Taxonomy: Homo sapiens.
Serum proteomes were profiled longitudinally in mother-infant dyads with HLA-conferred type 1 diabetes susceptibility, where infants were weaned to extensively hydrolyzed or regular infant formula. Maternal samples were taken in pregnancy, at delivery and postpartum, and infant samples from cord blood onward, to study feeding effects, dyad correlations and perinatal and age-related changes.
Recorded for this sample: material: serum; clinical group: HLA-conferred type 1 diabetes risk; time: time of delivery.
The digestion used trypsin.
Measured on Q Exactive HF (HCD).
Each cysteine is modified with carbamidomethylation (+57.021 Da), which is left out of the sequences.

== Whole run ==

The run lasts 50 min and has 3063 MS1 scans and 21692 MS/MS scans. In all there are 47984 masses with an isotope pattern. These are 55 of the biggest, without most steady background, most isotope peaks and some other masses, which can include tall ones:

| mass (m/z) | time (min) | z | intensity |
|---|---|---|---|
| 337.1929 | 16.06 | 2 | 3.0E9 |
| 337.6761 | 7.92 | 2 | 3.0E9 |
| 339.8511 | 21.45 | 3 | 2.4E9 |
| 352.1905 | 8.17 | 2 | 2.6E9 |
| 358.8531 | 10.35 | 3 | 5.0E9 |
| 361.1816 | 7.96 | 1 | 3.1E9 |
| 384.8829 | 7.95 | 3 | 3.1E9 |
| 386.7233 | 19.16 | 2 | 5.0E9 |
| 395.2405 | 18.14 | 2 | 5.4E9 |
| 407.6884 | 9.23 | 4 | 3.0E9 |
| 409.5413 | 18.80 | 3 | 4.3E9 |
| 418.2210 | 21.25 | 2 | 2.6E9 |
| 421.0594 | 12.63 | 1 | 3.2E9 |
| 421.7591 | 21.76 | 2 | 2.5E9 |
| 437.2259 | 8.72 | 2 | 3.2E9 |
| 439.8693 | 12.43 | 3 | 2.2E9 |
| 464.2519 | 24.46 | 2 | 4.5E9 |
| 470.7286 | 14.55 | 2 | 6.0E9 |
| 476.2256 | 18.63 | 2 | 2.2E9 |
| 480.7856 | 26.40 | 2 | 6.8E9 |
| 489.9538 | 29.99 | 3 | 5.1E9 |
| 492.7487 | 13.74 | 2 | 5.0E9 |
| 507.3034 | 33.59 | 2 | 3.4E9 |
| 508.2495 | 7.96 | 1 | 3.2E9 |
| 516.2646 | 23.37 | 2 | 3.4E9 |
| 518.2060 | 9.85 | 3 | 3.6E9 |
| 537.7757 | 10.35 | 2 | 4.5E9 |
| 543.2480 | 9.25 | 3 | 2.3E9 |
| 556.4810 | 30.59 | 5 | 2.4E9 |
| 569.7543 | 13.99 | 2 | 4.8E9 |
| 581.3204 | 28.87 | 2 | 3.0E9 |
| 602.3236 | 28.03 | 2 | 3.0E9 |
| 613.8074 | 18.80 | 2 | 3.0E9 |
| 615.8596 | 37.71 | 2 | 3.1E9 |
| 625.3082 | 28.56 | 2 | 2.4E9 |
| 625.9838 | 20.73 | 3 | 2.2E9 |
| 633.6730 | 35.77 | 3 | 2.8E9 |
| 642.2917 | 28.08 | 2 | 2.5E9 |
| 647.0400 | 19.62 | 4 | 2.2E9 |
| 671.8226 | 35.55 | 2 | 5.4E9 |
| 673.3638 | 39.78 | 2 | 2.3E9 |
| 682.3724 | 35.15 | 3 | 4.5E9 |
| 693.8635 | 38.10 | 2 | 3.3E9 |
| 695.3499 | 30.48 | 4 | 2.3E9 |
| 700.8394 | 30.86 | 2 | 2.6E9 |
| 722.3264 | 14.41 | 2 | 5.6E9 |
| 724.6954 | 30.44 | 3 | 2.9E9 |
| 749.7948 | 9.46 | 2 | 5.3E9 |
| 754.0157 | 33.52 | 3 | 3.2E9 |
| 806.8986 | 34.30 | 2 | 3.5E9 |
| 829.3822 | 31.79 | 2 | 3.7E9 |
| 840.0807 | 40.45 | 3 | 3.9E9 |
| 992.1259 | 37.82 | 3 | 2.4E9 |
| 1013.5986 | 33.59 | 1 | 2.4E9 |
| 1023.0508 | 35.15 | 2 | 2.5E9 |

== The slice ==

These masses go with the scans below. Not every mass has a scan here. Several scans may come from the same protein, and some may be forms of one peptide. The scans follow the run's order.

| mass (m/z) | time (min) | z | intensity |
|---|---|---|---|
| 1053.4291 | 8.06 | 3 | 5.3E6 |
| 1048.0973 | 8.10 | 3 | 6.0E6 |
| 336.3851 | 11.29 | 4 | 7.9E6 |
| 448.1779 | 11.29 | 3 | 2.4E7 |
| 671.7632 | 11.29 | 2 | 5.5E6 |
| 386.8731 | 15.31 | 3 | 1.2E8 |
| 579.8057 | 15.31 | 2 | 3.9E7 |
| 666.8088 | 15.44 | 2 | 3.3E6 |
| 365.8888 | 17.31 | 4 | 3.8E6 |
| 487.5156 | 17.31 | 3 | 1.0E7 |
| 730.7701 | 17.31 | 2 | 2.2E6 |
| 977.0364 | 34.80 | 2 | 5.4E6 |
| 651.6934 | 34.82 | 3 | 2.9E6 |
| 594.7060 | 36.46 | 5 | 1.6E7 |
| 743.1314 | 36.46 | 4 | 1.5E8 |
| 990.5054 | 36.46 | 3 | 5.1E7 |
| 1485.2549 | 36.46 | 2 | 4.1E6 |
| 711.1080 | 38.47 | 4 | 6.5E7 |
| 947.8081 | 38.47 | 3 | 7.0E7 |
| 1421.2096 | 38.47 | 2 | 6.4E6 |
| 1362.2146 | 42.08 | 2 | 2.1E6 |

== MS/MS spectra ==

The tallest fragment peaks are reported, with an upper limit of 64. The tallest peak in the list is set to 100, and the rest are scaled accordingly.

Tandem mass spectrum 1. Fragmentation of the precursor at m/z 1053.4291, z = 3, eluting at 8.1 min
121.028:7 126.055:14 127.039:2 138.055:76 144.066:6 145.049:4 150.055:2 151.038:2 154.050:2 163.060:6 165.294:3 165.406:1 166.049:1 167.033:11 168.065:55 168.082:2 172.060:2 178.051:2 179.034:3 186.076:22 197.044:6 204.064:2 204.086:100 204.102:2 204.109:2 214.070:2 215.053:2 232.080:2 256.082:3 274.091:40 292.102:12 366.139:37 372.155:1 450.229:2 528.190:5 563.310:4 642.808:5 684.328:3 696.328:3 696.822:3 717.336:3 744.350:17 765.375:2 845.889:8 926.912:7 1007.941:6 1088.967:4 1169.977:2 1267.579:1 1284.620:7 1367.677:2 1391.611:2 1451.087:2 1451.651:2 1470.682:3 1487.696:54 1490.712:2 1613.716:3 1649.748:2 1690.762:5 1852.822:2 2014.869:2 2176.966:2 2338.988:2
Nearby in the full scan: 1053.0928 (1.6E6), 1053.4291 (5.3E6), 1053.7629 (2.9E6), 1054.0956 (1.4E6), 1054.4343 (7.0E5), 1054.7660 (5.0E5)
Proposed peptides:
- YKN[Glycan:HexNAc3Hex6NeuAc1]NSDISSTR as its M+1 isotope: good
Source protein: Immunoglobulin heavy constant mu (IGHM, P01871)
Labelled peaks: y4 at 450.229 | y5 at 563.310 | y7 at 765.375 | oxonium HexNAc fragment at 138.055 | oxonium HexNAc fragment at 144.066 | oxonium HexNAc-2H2O at 168.065 | oxonium HexNAc-H2O at 186.076 | oxonium HexNAc at 204.086 | oxonium NeuAc-H2O at 274.091 | oxonium NeuAc at 292.102 | oxonium HexHexNAc at 366.139 | oxonium Hex2HexNAc at 528.190 | Y0^2+ at 642.808 | Y1^2+ at 744.350 | Y2^2+ at 845.889 | Y3^2+ at 926.912 | Y4^2+ at 1007.941 | Y5^2+ at 1088.967 | Y0 at 1284.620 | Y1 at 1487.696 | Y2 at 1690.762 | Y3 at 1852.822 | Y4 at 2014.869 | Y5 at 2176.966

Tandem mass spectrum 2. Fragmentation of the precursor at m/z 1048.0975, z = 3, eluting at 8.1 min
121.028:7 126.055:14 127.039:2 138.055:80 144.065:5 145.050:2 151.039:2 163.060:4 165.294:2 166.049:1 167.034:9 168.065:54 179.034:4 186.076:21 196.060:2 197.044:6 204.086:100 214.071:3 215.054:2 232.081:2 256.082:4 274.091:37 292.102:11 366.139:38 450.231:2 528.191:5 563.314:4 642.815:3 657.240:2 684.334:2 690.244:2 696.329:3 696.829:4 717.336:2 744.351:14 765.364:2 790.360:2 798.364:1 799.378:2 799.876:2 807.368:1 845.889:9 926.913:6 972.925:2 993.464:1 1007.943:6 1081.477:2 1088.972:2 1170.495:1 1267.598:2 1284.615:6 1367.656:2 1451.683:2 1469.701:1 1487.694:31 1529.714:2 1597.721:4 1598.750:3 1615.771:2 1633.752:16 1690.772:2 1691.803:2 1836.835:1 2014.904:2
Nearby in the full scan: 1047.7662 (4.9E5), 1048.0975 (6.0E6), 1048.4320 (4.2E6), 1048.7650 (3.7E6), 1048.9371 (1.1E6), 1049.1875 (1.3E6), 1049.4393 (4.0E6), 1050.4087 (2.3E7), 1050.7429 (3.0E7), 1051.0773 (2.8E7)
Proposed peptides:
- YKN[Glycan:HexNAc3Hex5Fuc1NeuAc1]NSDISSTR as its M+1 isotope: good
Source protein: Immunoglobulin heavy constant mu (IGHM, P01871)
Labelled peaks: y4 at 450.231 | y5 at 563.314 | y7 at 765.364 | y9 at 993.464 | oxonium HexNAc fragment at 138.055 | oxonium HexNAc fragment at 144.065 | oxonium HexNAc-2H2O at 168.065 | oxonium HexNAc-H2O at 186.076 | oxonium HexNAc at 204.086 | oxonium NeuAc-H2O at 274.091 | oxonium NeuAc at 292.102 | oxonium HexHexNAc at 366.139 | oxonium Hex2HexNAc at 528.191 | Y0^2+ at 642.815 | oxonium HexHexNAcNeuAc at 657.240 | Y1^2+ at 744.351 | Y2^2+ at 845.889 | Y3^2+ at 926.913 | Y4^2+ at 1007.943 | Y5^2+ at 1088.972 | Y0 at 1284.615 | Y1 at 1487.694 | Y1+Fuc at 1633.752 | Y2 at 1690.772 | Y2+Fuc at 1836.835 | Y4 at 2014.904

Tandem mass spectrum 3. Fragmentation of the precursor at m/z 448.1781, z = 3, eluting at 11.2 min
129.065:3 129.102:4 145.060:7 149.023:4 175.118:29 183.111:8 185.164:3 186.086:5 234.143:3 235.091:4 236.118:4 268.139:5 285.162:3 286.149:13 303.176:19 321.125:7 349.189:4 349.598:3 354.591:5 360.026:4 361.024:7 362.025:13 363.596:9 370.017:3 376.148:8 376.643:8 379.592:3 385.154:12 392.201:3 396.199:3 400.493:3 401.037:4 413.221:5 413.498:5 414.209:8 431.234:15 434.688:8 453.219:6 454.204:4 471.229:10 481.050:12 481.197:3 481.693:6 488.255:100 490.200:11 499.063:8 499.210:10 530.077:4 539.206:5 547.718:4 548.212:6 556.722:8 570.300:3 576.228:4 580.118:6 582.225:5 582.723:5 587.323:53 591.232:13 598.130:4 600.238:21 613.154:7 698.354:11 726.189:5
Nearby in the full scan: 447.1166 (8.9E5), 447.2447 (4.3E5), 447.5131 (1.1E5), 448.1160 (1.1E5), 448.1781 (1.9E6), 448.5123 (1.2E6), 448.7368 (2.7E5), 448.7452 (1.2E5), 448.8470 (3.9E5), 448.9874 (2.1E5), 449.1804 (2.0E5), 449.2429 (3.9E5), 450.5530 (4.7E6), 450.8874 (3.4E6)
Proposed peptides:
- SGSDEVQVGQQR plus an iron(III) ion in place of three protons (+52.911 Da), site not determined: good
Source protein: Complement C3 (C3, P01024)
Labelled peaks: y1 at 175.118 | y2 at 303.176 | y3 at 431.234 | y4 at 488.255 | y5 at 587.323 | b2 at 145.060 | y2-NH3 at 286.149 | y3-H2O at 413.221 | y3-NH3 at 414.209 | y4-NH3 at 471.229 | y4-NH3^2+ at 236.118 | y5-NH3 at 570.300 | y6-NH3 at 698.354 | internal-GQ at 186.086

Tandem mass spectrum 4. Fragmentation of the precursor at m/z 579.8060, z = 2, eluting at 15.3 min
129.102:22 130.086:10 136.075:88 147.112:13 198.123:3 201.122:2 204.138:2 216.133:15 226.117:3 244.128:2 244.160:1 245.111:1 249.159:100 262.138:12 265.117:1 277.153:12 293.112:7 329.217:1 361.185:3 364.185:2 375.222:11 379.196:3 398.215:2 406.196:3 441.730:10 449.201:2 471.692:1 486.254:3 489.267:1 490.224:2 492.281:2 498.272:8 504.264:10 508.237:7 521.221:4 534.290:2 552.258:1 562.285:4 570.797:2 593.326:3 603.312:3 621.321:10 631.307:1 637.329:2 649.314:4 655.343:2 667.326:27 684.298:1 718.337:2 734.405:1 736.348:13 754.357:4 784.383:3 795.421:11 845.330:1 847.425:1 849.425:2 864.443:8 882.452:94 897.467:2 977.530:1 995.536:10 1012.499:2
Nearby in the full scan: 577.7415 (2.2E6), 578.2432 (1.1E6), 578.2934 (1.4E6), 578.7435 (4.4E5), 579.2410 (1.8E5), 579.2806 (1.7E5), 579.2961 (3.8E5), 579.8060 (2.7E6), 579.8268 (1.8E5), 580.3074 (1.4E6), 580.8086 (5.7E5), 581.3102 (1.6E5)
Proposed peptides:
- YISKYELDK: firm
Source protein: Complement C3 (C3, P01024)
Labelled peaks: y1 at 147.112 | y2 at 262.138 | y3 at 375.222 | y4 at 504.264 | y5 at 667.326 | y6 at 795.421 | y6^2+ at 398.215 | y7 at 882.452 | y7^2+ at 441.730 | y8 at 995.536 | y8^2+ at 498.272 | b2 at 277.153 | b3 at 364.185 | b4 at 492.281 | b5 at 655.343 | b6 at 784.383 | b7 at 897.467 | b8 at 1012.499 | y1-H2O at 129.102 | y1-NH3 at 130.086 | y2-H2O at 244.128 | y2-NH3 at 245.111 | y4-H2O at 486.254 | y5-H2O at 649.314 | y7-H2O at 864.443 | y8-H2O at 977.530 | y8-H2O^2+ at 489.267 | b5-H2O at 637.329 | a2 at 249.159 | precursor-H2O^2+ at 570.797 | internal-SK-H2O at 198.123 | internal-IS at 201.122 | internal-SK at 216.133 | internal-YE-CO at 265.117 | internal-YE at 293.112 | internal-ISK at 329.217 | internal-SKY-H2O at 361.185 | internal-SKY at 379.196 | internal-YEL at 406.196 | internal-SKYE at 508.237 | internal-YELD at 521.221 | internal-KYEL at 534.290 | Imm-Y at 136.075

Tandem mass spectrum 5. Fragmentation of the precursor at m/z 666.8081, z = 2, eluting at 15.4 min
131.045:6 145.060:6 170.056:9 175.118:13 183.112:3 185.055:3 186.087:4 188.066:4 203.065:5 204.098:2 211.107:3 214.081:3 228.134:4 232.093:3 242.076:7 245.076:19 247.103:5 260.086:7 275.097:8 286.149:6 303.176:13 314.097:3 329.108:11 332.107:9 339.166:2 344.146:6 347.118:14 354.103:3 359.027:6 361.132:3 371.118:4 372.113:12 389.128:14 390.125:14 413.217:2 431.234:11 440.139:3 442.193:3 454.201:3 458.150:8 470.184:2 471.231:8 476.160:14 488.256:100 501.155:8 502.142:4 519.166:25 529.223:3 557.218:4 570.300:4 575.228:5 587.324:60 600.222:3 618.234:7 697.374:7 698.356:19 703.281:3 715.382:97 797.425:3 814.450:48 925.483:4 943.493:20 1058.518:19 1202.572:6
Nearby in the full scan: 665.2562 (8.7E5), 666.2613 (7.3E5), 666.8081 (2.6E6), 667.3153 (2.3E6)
Relative to scan 3, this peptide measures about 9.91 Da lighter. The peaks in common include scan 3's y1, y2, y3, y4 and y5.
Proposed peptides:
- [Carbamyl]-SGSDEVQVGQQR: good
Source protein: Complement C3 (C3, P01024)
Labelled peaks: y1 at 175.118 | y2 at 303.176 | y3 at 431.234 | y4 at 488.256 | y5 at 587.324 | y6 at 715.382 | y7 at 814.450 | y8 at 943.493 | y9 at 1058.518 | y11 at 1202.572 | b1 at 131.045 | b2 at 188.066 | b3 at 275.097 | b4 at 390.125 | b5 at 519.166 | b6 at 618.234 | y2-NH3 at 286.149 | y4-NH3 at 471.231 | y5-NH3 at 570.300 | y6-NH3 at 698.356 | y7-NH3 at 797.425 | y8-H2O at 925.483 | b2-H2O at 170.056 | b4-H2O at 372.113 | b5-H2O at 501.155 | b6-H2O at 600.222 | a3 at 247.103 | internal-GS at 145.060 | internal-SD-H2O at 185.055 | internal-GQ at 186.087 | internal-SD at 203.065 | internal-VQ at 228.134 | internal-GSD-H2O at 242.076 | internal-DE at 245.076 | internal-GSD at 260.086 | internal-SDE-H2O at 314.097 | internal-SDE at 332.107 | internal-DEV at 344.146 | internal-GSDE at 389.128

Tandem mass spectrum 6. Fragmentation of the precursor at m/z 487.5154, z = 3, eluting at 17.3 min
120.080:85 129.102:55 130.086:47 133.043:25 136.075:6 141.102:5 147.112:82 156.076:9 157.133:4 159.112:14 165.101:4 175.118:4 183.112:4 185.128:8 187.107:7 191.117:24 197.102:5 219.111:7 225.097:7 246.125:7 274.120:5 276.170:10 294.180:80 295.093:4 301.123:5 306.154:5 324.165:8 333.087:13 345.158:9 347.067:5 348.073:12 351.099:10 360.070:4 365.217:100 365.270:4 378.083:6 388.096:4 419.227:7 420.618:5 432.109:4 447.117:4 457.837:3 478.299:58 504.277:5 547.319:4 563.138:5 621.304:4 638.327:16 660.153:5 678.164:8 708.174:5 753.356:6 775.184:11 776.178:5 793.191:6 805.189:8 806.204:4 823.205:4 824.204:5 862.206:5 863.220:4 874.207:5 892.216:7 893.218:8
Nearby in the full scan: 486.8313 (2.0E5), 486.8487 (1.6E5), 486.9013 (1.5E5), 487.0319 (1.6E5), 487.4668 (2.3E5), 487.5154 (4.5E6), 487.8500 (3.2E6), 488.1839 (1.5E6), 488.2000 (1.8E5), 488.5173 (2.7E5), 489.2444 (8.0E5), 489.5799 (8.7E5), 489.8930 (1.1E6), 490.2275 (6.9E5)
Proposed peptides:
- VSHSEDDCLAFK + an iron(III) ion in place of three protons (+52.911 Da) (site open): good
Source protein: Complement C3 (C3, P01024)
Labelled peaks: y1 at 147.112 | y2 at 294.180 | y3 at 365.217 | y3^2+ at 183.112 | y4 at 478.299 | y5 at 638.327 | y6 at 753.356 | b2 at 187.107 | b3 at 324.165 | b6 at 708.174 | b7 at 823.205 | y1-H2O at 129.102 | y1-NH3 at 130.086 | y2-H2O at 276.170 | y5-NH3 at 621.304 | b3-H2O at 306.154 | b7-H2O at 805.189 | a2 at 159.112 | internal-LA-CO at 157.133 | internal-LA at 185.128 | internal-AF-CO at 191.117 | internal-SH-CO at 197.102 | internal-AF at 219.111 | internal-SH at 225.097 | internal-CL-CO at 246.125 | internal-CL at 274.120 | internal-CLA at 345.158 | Imm-F at 120.080 | Imm-C(cam) at 133.043 | b7 iso1 at 824.204

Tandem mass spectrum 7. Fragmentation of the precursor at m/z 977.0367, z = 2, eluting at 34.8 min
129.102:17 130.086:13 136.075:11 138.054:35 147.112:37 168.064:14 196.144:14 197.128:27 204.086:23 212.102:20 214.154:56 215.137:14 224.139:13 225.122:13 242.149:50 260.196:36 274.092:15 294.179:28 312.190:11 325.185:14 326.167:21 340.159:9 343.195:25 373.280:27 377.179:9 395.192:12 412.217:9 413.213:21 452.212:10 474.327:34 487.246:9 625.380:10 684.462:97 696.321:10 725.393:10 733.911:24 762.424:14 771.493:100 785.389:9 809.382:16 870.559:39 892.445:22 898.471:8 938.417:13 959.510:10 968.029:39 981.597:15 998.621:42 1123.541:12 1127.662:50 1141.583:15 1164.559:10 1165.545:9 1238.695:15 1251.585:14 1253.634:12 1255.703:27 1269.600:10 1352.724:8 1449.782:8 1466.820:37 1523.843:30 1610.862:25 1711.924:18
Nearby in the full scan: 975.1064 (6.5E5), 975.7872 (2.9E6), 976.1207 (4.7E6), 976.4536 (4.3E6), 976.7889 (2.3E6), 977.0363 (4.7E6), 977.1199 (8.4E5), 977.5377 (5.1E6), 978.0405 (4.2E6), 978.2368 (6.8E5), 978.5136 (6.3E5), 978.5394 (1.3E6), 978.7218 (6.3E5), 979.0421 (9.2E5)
Proposed peptides:
- QLTSGPNQEQVSPLTLLK: firm
Source protein: Alpha-2-antiplasmin (SERPINF2, P08697)
Labelled peaks: y1 at 147.112 | y2 at 260.196 | y3 at 373.280 | y4 at 474.327 | y6 at 684.462 | y7 at 771.493 | y8 at 870.559 | y9 at 998.621 | y10 at 1127.662 | y13 at 1466.820 | y13^2+ at 733.911 | y14 at 1523.843 | y14^2+ at 762.424 | y15 at 1610.862 | y16 at 1711.924 | b2 at 242.149 | b3 at 343.195 | b5 at 487.246 | b12 at 1269.600 | y1-H2O at 129.102 | y1-NH3 at 130.086 | y9-NH3 at 981.597 | y11-NH3 at 1238.695 | y12-NH3 at 1352.724 | y13-NH3 at 1449.782 | y13-NH3^2+ at 725.393 | b2-H2O at 224.139 | b2-NH3 at 225.122 | b3-H2O at 325.185 | b3-NH3 at 326.167 | b4-H2O at 412.217 | b8-NH3 at 809.382 | b9-NH3 at 938.417 | b11-H2O at 1164.559 | b11-NH3 at 1165.545 | b12-H2O at 1251.585 | a2 at 214.154 | precursor-H2O^2+ at 968.029 | internal-LT-H2O at 197.128 | internal-PN at 212.102 | internal-LT at 215.137 | internal-PLT-H2O at 294.179 | internal-PLT at 312.190 | internal-PNQ at 340.159

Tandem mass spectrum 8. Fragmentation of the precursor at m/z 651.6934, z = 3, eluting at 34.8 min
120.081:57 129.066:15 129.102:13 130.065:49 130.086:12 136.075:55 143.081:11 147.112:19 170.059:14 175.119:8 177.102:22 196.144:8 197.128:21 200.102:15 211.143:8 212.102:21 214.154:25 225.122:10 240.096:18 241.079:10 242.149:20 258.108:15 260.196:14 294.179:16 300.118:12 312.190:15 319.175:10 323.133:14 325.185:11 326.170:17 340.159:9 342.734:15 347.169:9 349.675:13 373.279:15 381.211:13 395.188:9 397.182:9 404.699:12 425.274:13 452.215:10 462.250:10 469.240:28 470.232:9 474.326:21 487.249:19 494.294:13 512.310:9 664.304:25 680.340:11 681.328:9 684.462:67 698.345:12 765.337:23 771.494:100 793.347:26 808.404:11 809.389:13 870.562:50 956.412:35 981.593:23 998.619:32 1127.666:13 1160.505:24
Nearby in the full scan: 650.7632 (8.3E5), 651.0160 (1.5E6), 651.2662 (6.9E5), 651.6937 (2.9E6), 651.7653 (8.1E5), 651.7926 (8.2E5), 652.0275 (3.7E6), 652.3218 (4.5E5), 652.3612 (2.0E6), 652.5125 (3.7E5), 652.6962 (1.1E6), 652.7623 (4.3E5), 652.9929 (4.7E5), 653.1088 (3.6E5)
Same neutral mass as scan 7, in a different charge state and at about the same time. Recurring here: that scan's y2, y3, y4, y6, y7, y8, y9 and y10.
Proposed peptides:
- QLTSGPNQEQVSPLTLLK: firm
Source protein: Alpha-2-antiplasmin (SERPINF2, P08697)
Labelled peaks: y1 at 147.112 | y2 at 260.196 | y3 at 373.279 | y4 at 474.326 | y6 at 684.462 | y6^2+ at 342.734 | y7 at 771.494 | y8 at 870.562 | y9 at 998.619 | y10 at 1127.666 | b2 at 242.149 | b5 at 487.249 | b7 at 698.345 | y1-H2O at 129.102 | y1-NH3 at 130.086 | y9-NH3 at 981.593 | b2-NH3 at 225.122 | b3-H2O at 325.185 | b3-NH3 at 326.170 | b5-H2O at 469.240 | a2 at 214.154 | internal-PL at 211.143 | internal-PN at 212.102 | internal-QE-H2O at 240.096 | internal-QE at 258.108 | internal-PLT-H2O at 294.179 | internal-PLT at 312.190 | internal-PNQ at 340.159 | internal-GPNQ at 397.182 | internal-PLTL at 425.274

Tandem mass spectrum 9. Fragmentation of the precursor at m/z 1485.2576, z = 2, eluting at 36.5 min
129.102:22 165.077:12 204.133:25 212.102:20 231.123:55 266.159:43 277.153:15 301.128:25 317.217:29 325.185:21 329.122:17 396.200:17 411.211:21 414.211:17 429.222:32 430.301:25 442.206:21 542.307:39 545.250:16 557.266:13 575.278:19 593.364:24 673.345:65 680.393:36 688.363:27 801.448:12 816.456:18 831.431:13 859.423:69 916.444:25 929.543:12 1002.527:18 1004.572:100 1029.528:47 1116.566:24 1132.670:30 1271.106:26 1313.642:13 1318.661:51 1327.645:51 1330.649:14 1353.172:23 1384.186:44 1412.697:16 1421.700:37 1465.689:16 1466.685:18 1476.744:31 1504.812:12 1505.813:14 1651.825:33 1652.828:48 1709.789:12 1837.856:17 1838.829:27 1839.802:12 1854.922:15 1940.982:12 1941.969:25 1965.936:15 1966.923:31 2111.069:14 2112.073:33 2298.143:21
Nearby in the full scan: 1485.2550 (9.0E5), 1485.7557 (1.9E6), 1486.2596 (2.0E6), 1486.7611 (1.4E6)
Proposed peptides:
- KHYLMWGLSSDFWGEKPNLSYIIGK: firm
Source protein: Complement C3 (C3, P01024)
Labelled peaks: y2 at 204.133 | y3 at 317.217 | y4 at 430.301 | y5 at 593.364 | y6 at 680.393 | y9 at 1004.572 | y10 at 1132.670 | y13 at 1504.812 | y19 at 2111.069 | b2 at 266.159 | b3 at 429.222 | b4 at 542.307 | b5 at 673.345 | b6 at 859.423 | b7 at 916.444 | b8 at 1029.528 | b9 at 1116.566 | b12 at 1465.689 | b16 at 1965.936 | y1-H2O at 129.102 | y24-NH3^2+ at 1412.697 | b3-H2O at 411.211 | a6 at 831.431 | precursor-NH3^2+ at 1476.744 | internal-PN at 212.102 | internal-YL at 277.153 | internal-HY at 301.128 | internal-PNL at 325.185 | internal-HYL at 414.211 | internal-HYLM at 545.250 | internal-PNLSY at 575.278 | internal-PNLSYI at 688.363 | b12 iso1 at 1466.685 | y13 iso1 at 1505.813 | b16 iso1 at 1966.923 | y19 iso1 at 2112.073

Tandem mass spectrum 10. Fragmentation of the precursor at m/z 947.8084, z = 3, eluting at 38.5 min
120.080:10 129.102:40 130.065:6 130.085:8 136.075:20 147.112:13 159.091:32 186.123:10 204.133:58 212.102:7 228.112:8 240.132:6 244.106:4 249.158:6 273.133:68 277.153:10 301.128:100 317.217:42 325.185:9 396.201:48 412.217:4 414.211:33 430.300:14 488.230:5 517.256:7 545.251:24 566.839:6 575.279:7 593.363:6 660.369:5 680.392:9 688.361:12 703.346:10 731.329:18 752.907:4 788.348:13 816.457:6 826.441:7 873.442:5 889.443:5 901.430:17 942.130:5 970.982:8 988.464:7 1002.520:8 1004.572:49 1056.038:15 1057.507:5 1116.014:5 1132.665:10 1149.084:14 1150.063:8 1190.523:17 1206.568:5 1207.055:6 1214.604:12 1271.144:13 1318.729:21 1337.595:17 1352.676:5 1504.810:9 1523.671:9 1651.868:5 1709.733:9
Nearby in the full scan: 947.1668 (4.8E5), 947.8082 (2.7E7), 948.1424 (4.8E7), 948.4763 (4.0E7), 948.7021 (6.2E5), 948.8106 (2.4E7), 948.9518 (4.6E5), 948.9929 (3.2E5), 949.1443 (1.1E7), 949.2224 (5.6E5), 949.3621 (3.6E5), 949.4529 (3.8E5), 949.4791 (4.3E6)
Relative to scan 9, the neutral mass is about 128.10 Da lighter. Recurring here: that scan's y2, y3, y4, y5, y6, y9, y10 and y13. Shifted by that mass: scan 9's b3 to 301.128 (b2 here), b4 to 414.211 (b3 here), b5 to 545.251 (b4 here), b6 to 731.329 (b5 here), b7 to 788.348 (b6 here).
Proposed peptides:
- HYLMWGLSSDFWGEKPNLSYIIGK: firm
Source protein: Complement C3 (C3, P01024)
Labelled peaks: y1 at 147.112 | y2 at 204.133 | y3 at 317.217 | y4 at 430.300 | y5 at 593.363 | y6 at 680.392 | y9 at 1004.572 | y10 at 1132.665 | y10^2+ at 566.839 | y12 at 1318.729 | y13 at 1504.810 | y13^2+ at 752.907 | y14 at 1651.868 | y14^2+ at 826.441 | y17^2+ at 970.982 | y19^2+ at 1056.038 | y20^2+ at 1149.084 | y21^2+ at 1214.604 | y22^2+ at 1271.144 | y23^2+ at 1352.676 | b2 at 301.128 | b3 at 414.211 | b4 at 545.251 | b5 at 731.329 | b6 at 788.348 | b7 at 901.430 | b8 at 988.464 | b10 at 1190.523 | b11 at 1337.595 | b12 at 1523.671 | b14 at 1709.733 | y1-H2O at 129.102 | y1-NH3 at 130.085 | y2-H2O at 186.123 | b3-H2O at 396.201 | b19-H2O^2+ at 1116.014 | a4 at 517.256 | a7 at 873.442 | precursor-NH3^3+ at 942.130 | internal-PN at 212.102 | internal-WG at 244.106 | internal-YL-CO at 249.158 | internal-YL at 277.153 | internal-PNL at 325.185 | internal-GEKP at 412.217 | internal-LMWG at 488.230 | internal-PNLSY at 575.279 | internal-PNLSYI at 688.361 | Imm-F at 120.080 | Imm-Y at 136.075 | Imm-W at 159.091

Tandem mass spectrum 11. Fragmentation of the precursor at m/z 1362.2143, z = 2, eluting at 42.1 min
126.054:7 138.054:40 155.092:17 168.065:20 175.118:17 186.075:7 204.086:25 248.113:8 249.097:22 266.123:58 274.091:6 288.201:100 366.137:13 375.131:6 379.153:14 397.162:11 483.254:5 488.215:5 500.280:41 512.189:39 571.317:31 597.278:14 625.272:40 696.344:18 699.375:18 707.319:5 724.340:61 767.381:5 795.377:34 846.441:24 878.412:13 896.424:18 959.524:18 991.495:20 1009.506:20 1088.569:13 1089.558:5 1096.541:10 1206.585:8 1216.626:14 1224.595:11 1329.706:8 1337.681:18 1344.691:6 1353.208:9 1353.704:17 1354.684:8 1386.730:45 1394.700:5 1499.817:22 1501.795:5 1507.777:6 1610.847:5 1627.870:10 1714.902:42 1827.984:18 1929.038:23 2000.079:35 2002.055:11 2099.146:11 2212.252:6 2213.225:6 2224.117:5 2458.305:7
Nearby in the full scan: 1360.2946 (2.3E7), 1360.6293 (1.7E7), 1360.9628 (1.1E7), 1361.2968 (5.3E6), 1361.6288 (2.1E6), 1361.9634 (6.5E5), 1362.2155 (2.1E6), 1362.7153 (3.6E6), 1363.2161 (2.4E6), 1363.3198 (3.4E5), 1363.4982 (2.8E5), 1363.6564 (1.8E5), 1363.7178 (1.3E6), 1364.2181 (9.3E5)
Proposed peptides:
- HQMDLVATLSQLGLQELFQAPDLR: firm
Source protein: Alpha-2-antiplasmin (SERPINF2, P08697)
Labelled peaks: y1 at 175.118 | y2 at 288.201 | y4 at 500.280 | y5 at 571.317 | y6 at 699.375 | y7 at 846.441 | y8 at 959.524 | y9 at 1088.569 | y10 at 1216.626 | y11 at 1329.706 | y12 at 1386.730 | y13 at 1499.817 | y14 at 1627.870 | y15 at 1714.902 | y16 at 1827.984 | y17 at 1929.038 | y18 at 2000.079 | y19 at 2099.146 | y22 at 2458.305 | b2 at 266.123 | b3 at 397.162 | b4 at 512.189 | b5 at 625.272 | b6 at 724.340 | b7 at 795.377 | b8 at 896.424 | b9 at 1009.506 | b10 at 1096.541 | b11 at 1224.595 | b12 at 1337.681 | b13 at 1394.700 | b14 at 1507.777 | b20 at 2224.117 | y4-NH3 at 483.254 | y14-NH3 at 1610.847 | b2-H2O at 248.113 | b2-NH3 at 249.097 | b3-H2O at 379.153 | b6-NH3 at 707.319 | b8-H2O at 878.412 | b9-H2O at 991.495 | b11-H2O at 1206.585 | a5 at 597.278 | a6 at 696.344 | a7 at 767.381 | precursor-H2O^2+ at 1353.208 | internal-QMD at 375.131 | internal-QMDL at 488.215 | precursor-H2O^2+ iso1 at 1353.704

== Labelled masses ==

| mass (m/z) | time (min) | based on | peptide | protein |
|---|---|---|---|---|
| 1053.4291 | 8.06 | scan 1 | YKN[Glycan:HexNAc3Hex6NeuAc1]NSDISSTR as its M+1 isotope | IGHM |
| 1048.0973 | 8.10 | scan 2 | YKN[Glycan:HexNAc3Hex5Fuc1NeuAc1]NSDISSTR as its M+1 isotope | IGHM |
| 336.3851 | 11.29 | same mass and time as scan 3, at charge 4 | SGSDEVQVGQQR with an iron(III) ion in place of three protons (+52.911 Da); the site is not settled | C3 |
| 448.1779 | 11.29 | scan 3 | SGSDEVQVGQQR with an iron(III) ion in place of three protons (+52.911 Da); the site is not settled | C3 |
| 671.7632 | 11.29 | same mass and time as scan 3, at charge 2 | SGSDEVQVGQQR with an iron(III) ion in place of three protons (+52.911 Da) (unlocalised) | C3 |
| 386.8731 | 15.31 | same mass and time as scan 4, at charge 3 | YISKYELDK | C3 |
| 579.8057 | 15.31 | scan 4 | YISKYELDK | C3 |
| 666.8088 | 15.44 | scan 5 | [Carbamyl]-SGSDEVQVGQQR | C3 |
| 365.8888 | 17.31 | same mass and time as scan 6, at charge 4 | VSHSEDDCLAFK, carrying an iron(III) ion in place of three protons (+52.911 Da) at an undetermined site | C3 |
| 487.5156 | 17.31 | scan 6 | VSHSEDDCLAFK and an iron(III) ion in place of three protons (+52.911 Da), position not fixed by the fragments | C3 |
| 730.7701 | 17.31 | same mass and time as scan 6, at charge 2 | VSHSEDDCLAFK with an iron(III) ion in place of three protons (+52.911 Da) (unlocalised) | C3 |
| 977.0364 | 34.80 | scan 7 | QLTSGPNQEQVSPLTLLK | SERPINF2 |
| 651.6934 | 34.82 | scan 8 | QLTSGPNQEQVSPLTLLK | SERPINF2 |
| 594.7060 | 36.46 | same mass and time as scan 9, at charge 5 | KHYLMWGLSSDFWGEKPNLSYIIGK | C3 |
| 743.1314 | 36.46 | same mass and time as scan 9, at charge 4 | KHYLMWGLSSDFWGEKPNLSYIIGK | C3 |
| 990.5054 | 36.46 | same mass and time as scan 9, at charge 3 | KHYLMWGLSSDFWGEKPNLSYIIGK | C3 |
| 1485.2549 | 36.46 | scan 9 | KHYLMWGLSSDFWGEKPNLSYIIGK | C3 |
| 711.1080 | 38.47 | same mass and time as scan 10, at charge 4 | HYLMWGLSSDFWGEKPNLSYIIGK | C3 |
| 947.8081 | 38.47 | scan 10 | HYLMWGLSSDFWGEKPNLSYIIGK | C3 |
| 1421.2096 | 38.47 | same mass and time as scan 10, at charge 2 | HYLMWGLSSDFWGEKPNLSYIIGK | C3 |
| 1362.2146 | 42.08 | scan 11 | HQMDLVATLSQLGLQELFQAPDLR | SERPINF2 |

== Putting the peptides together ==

- Scans 3, 4, 5, 6, 9 and 10: 5 peptides of Complement C3 (C3, P01024). These scans cover residues 1428-1436, 1451-1462, 1571-1582 and 1600-1624 of its 1663 residues.
- Scans 7, 8 and 11: 2 peptides of Alpha-2-antiplasmin (SERPINF2, P08697). These scans cover residues 34-51 and 343-366 of its 491 residues.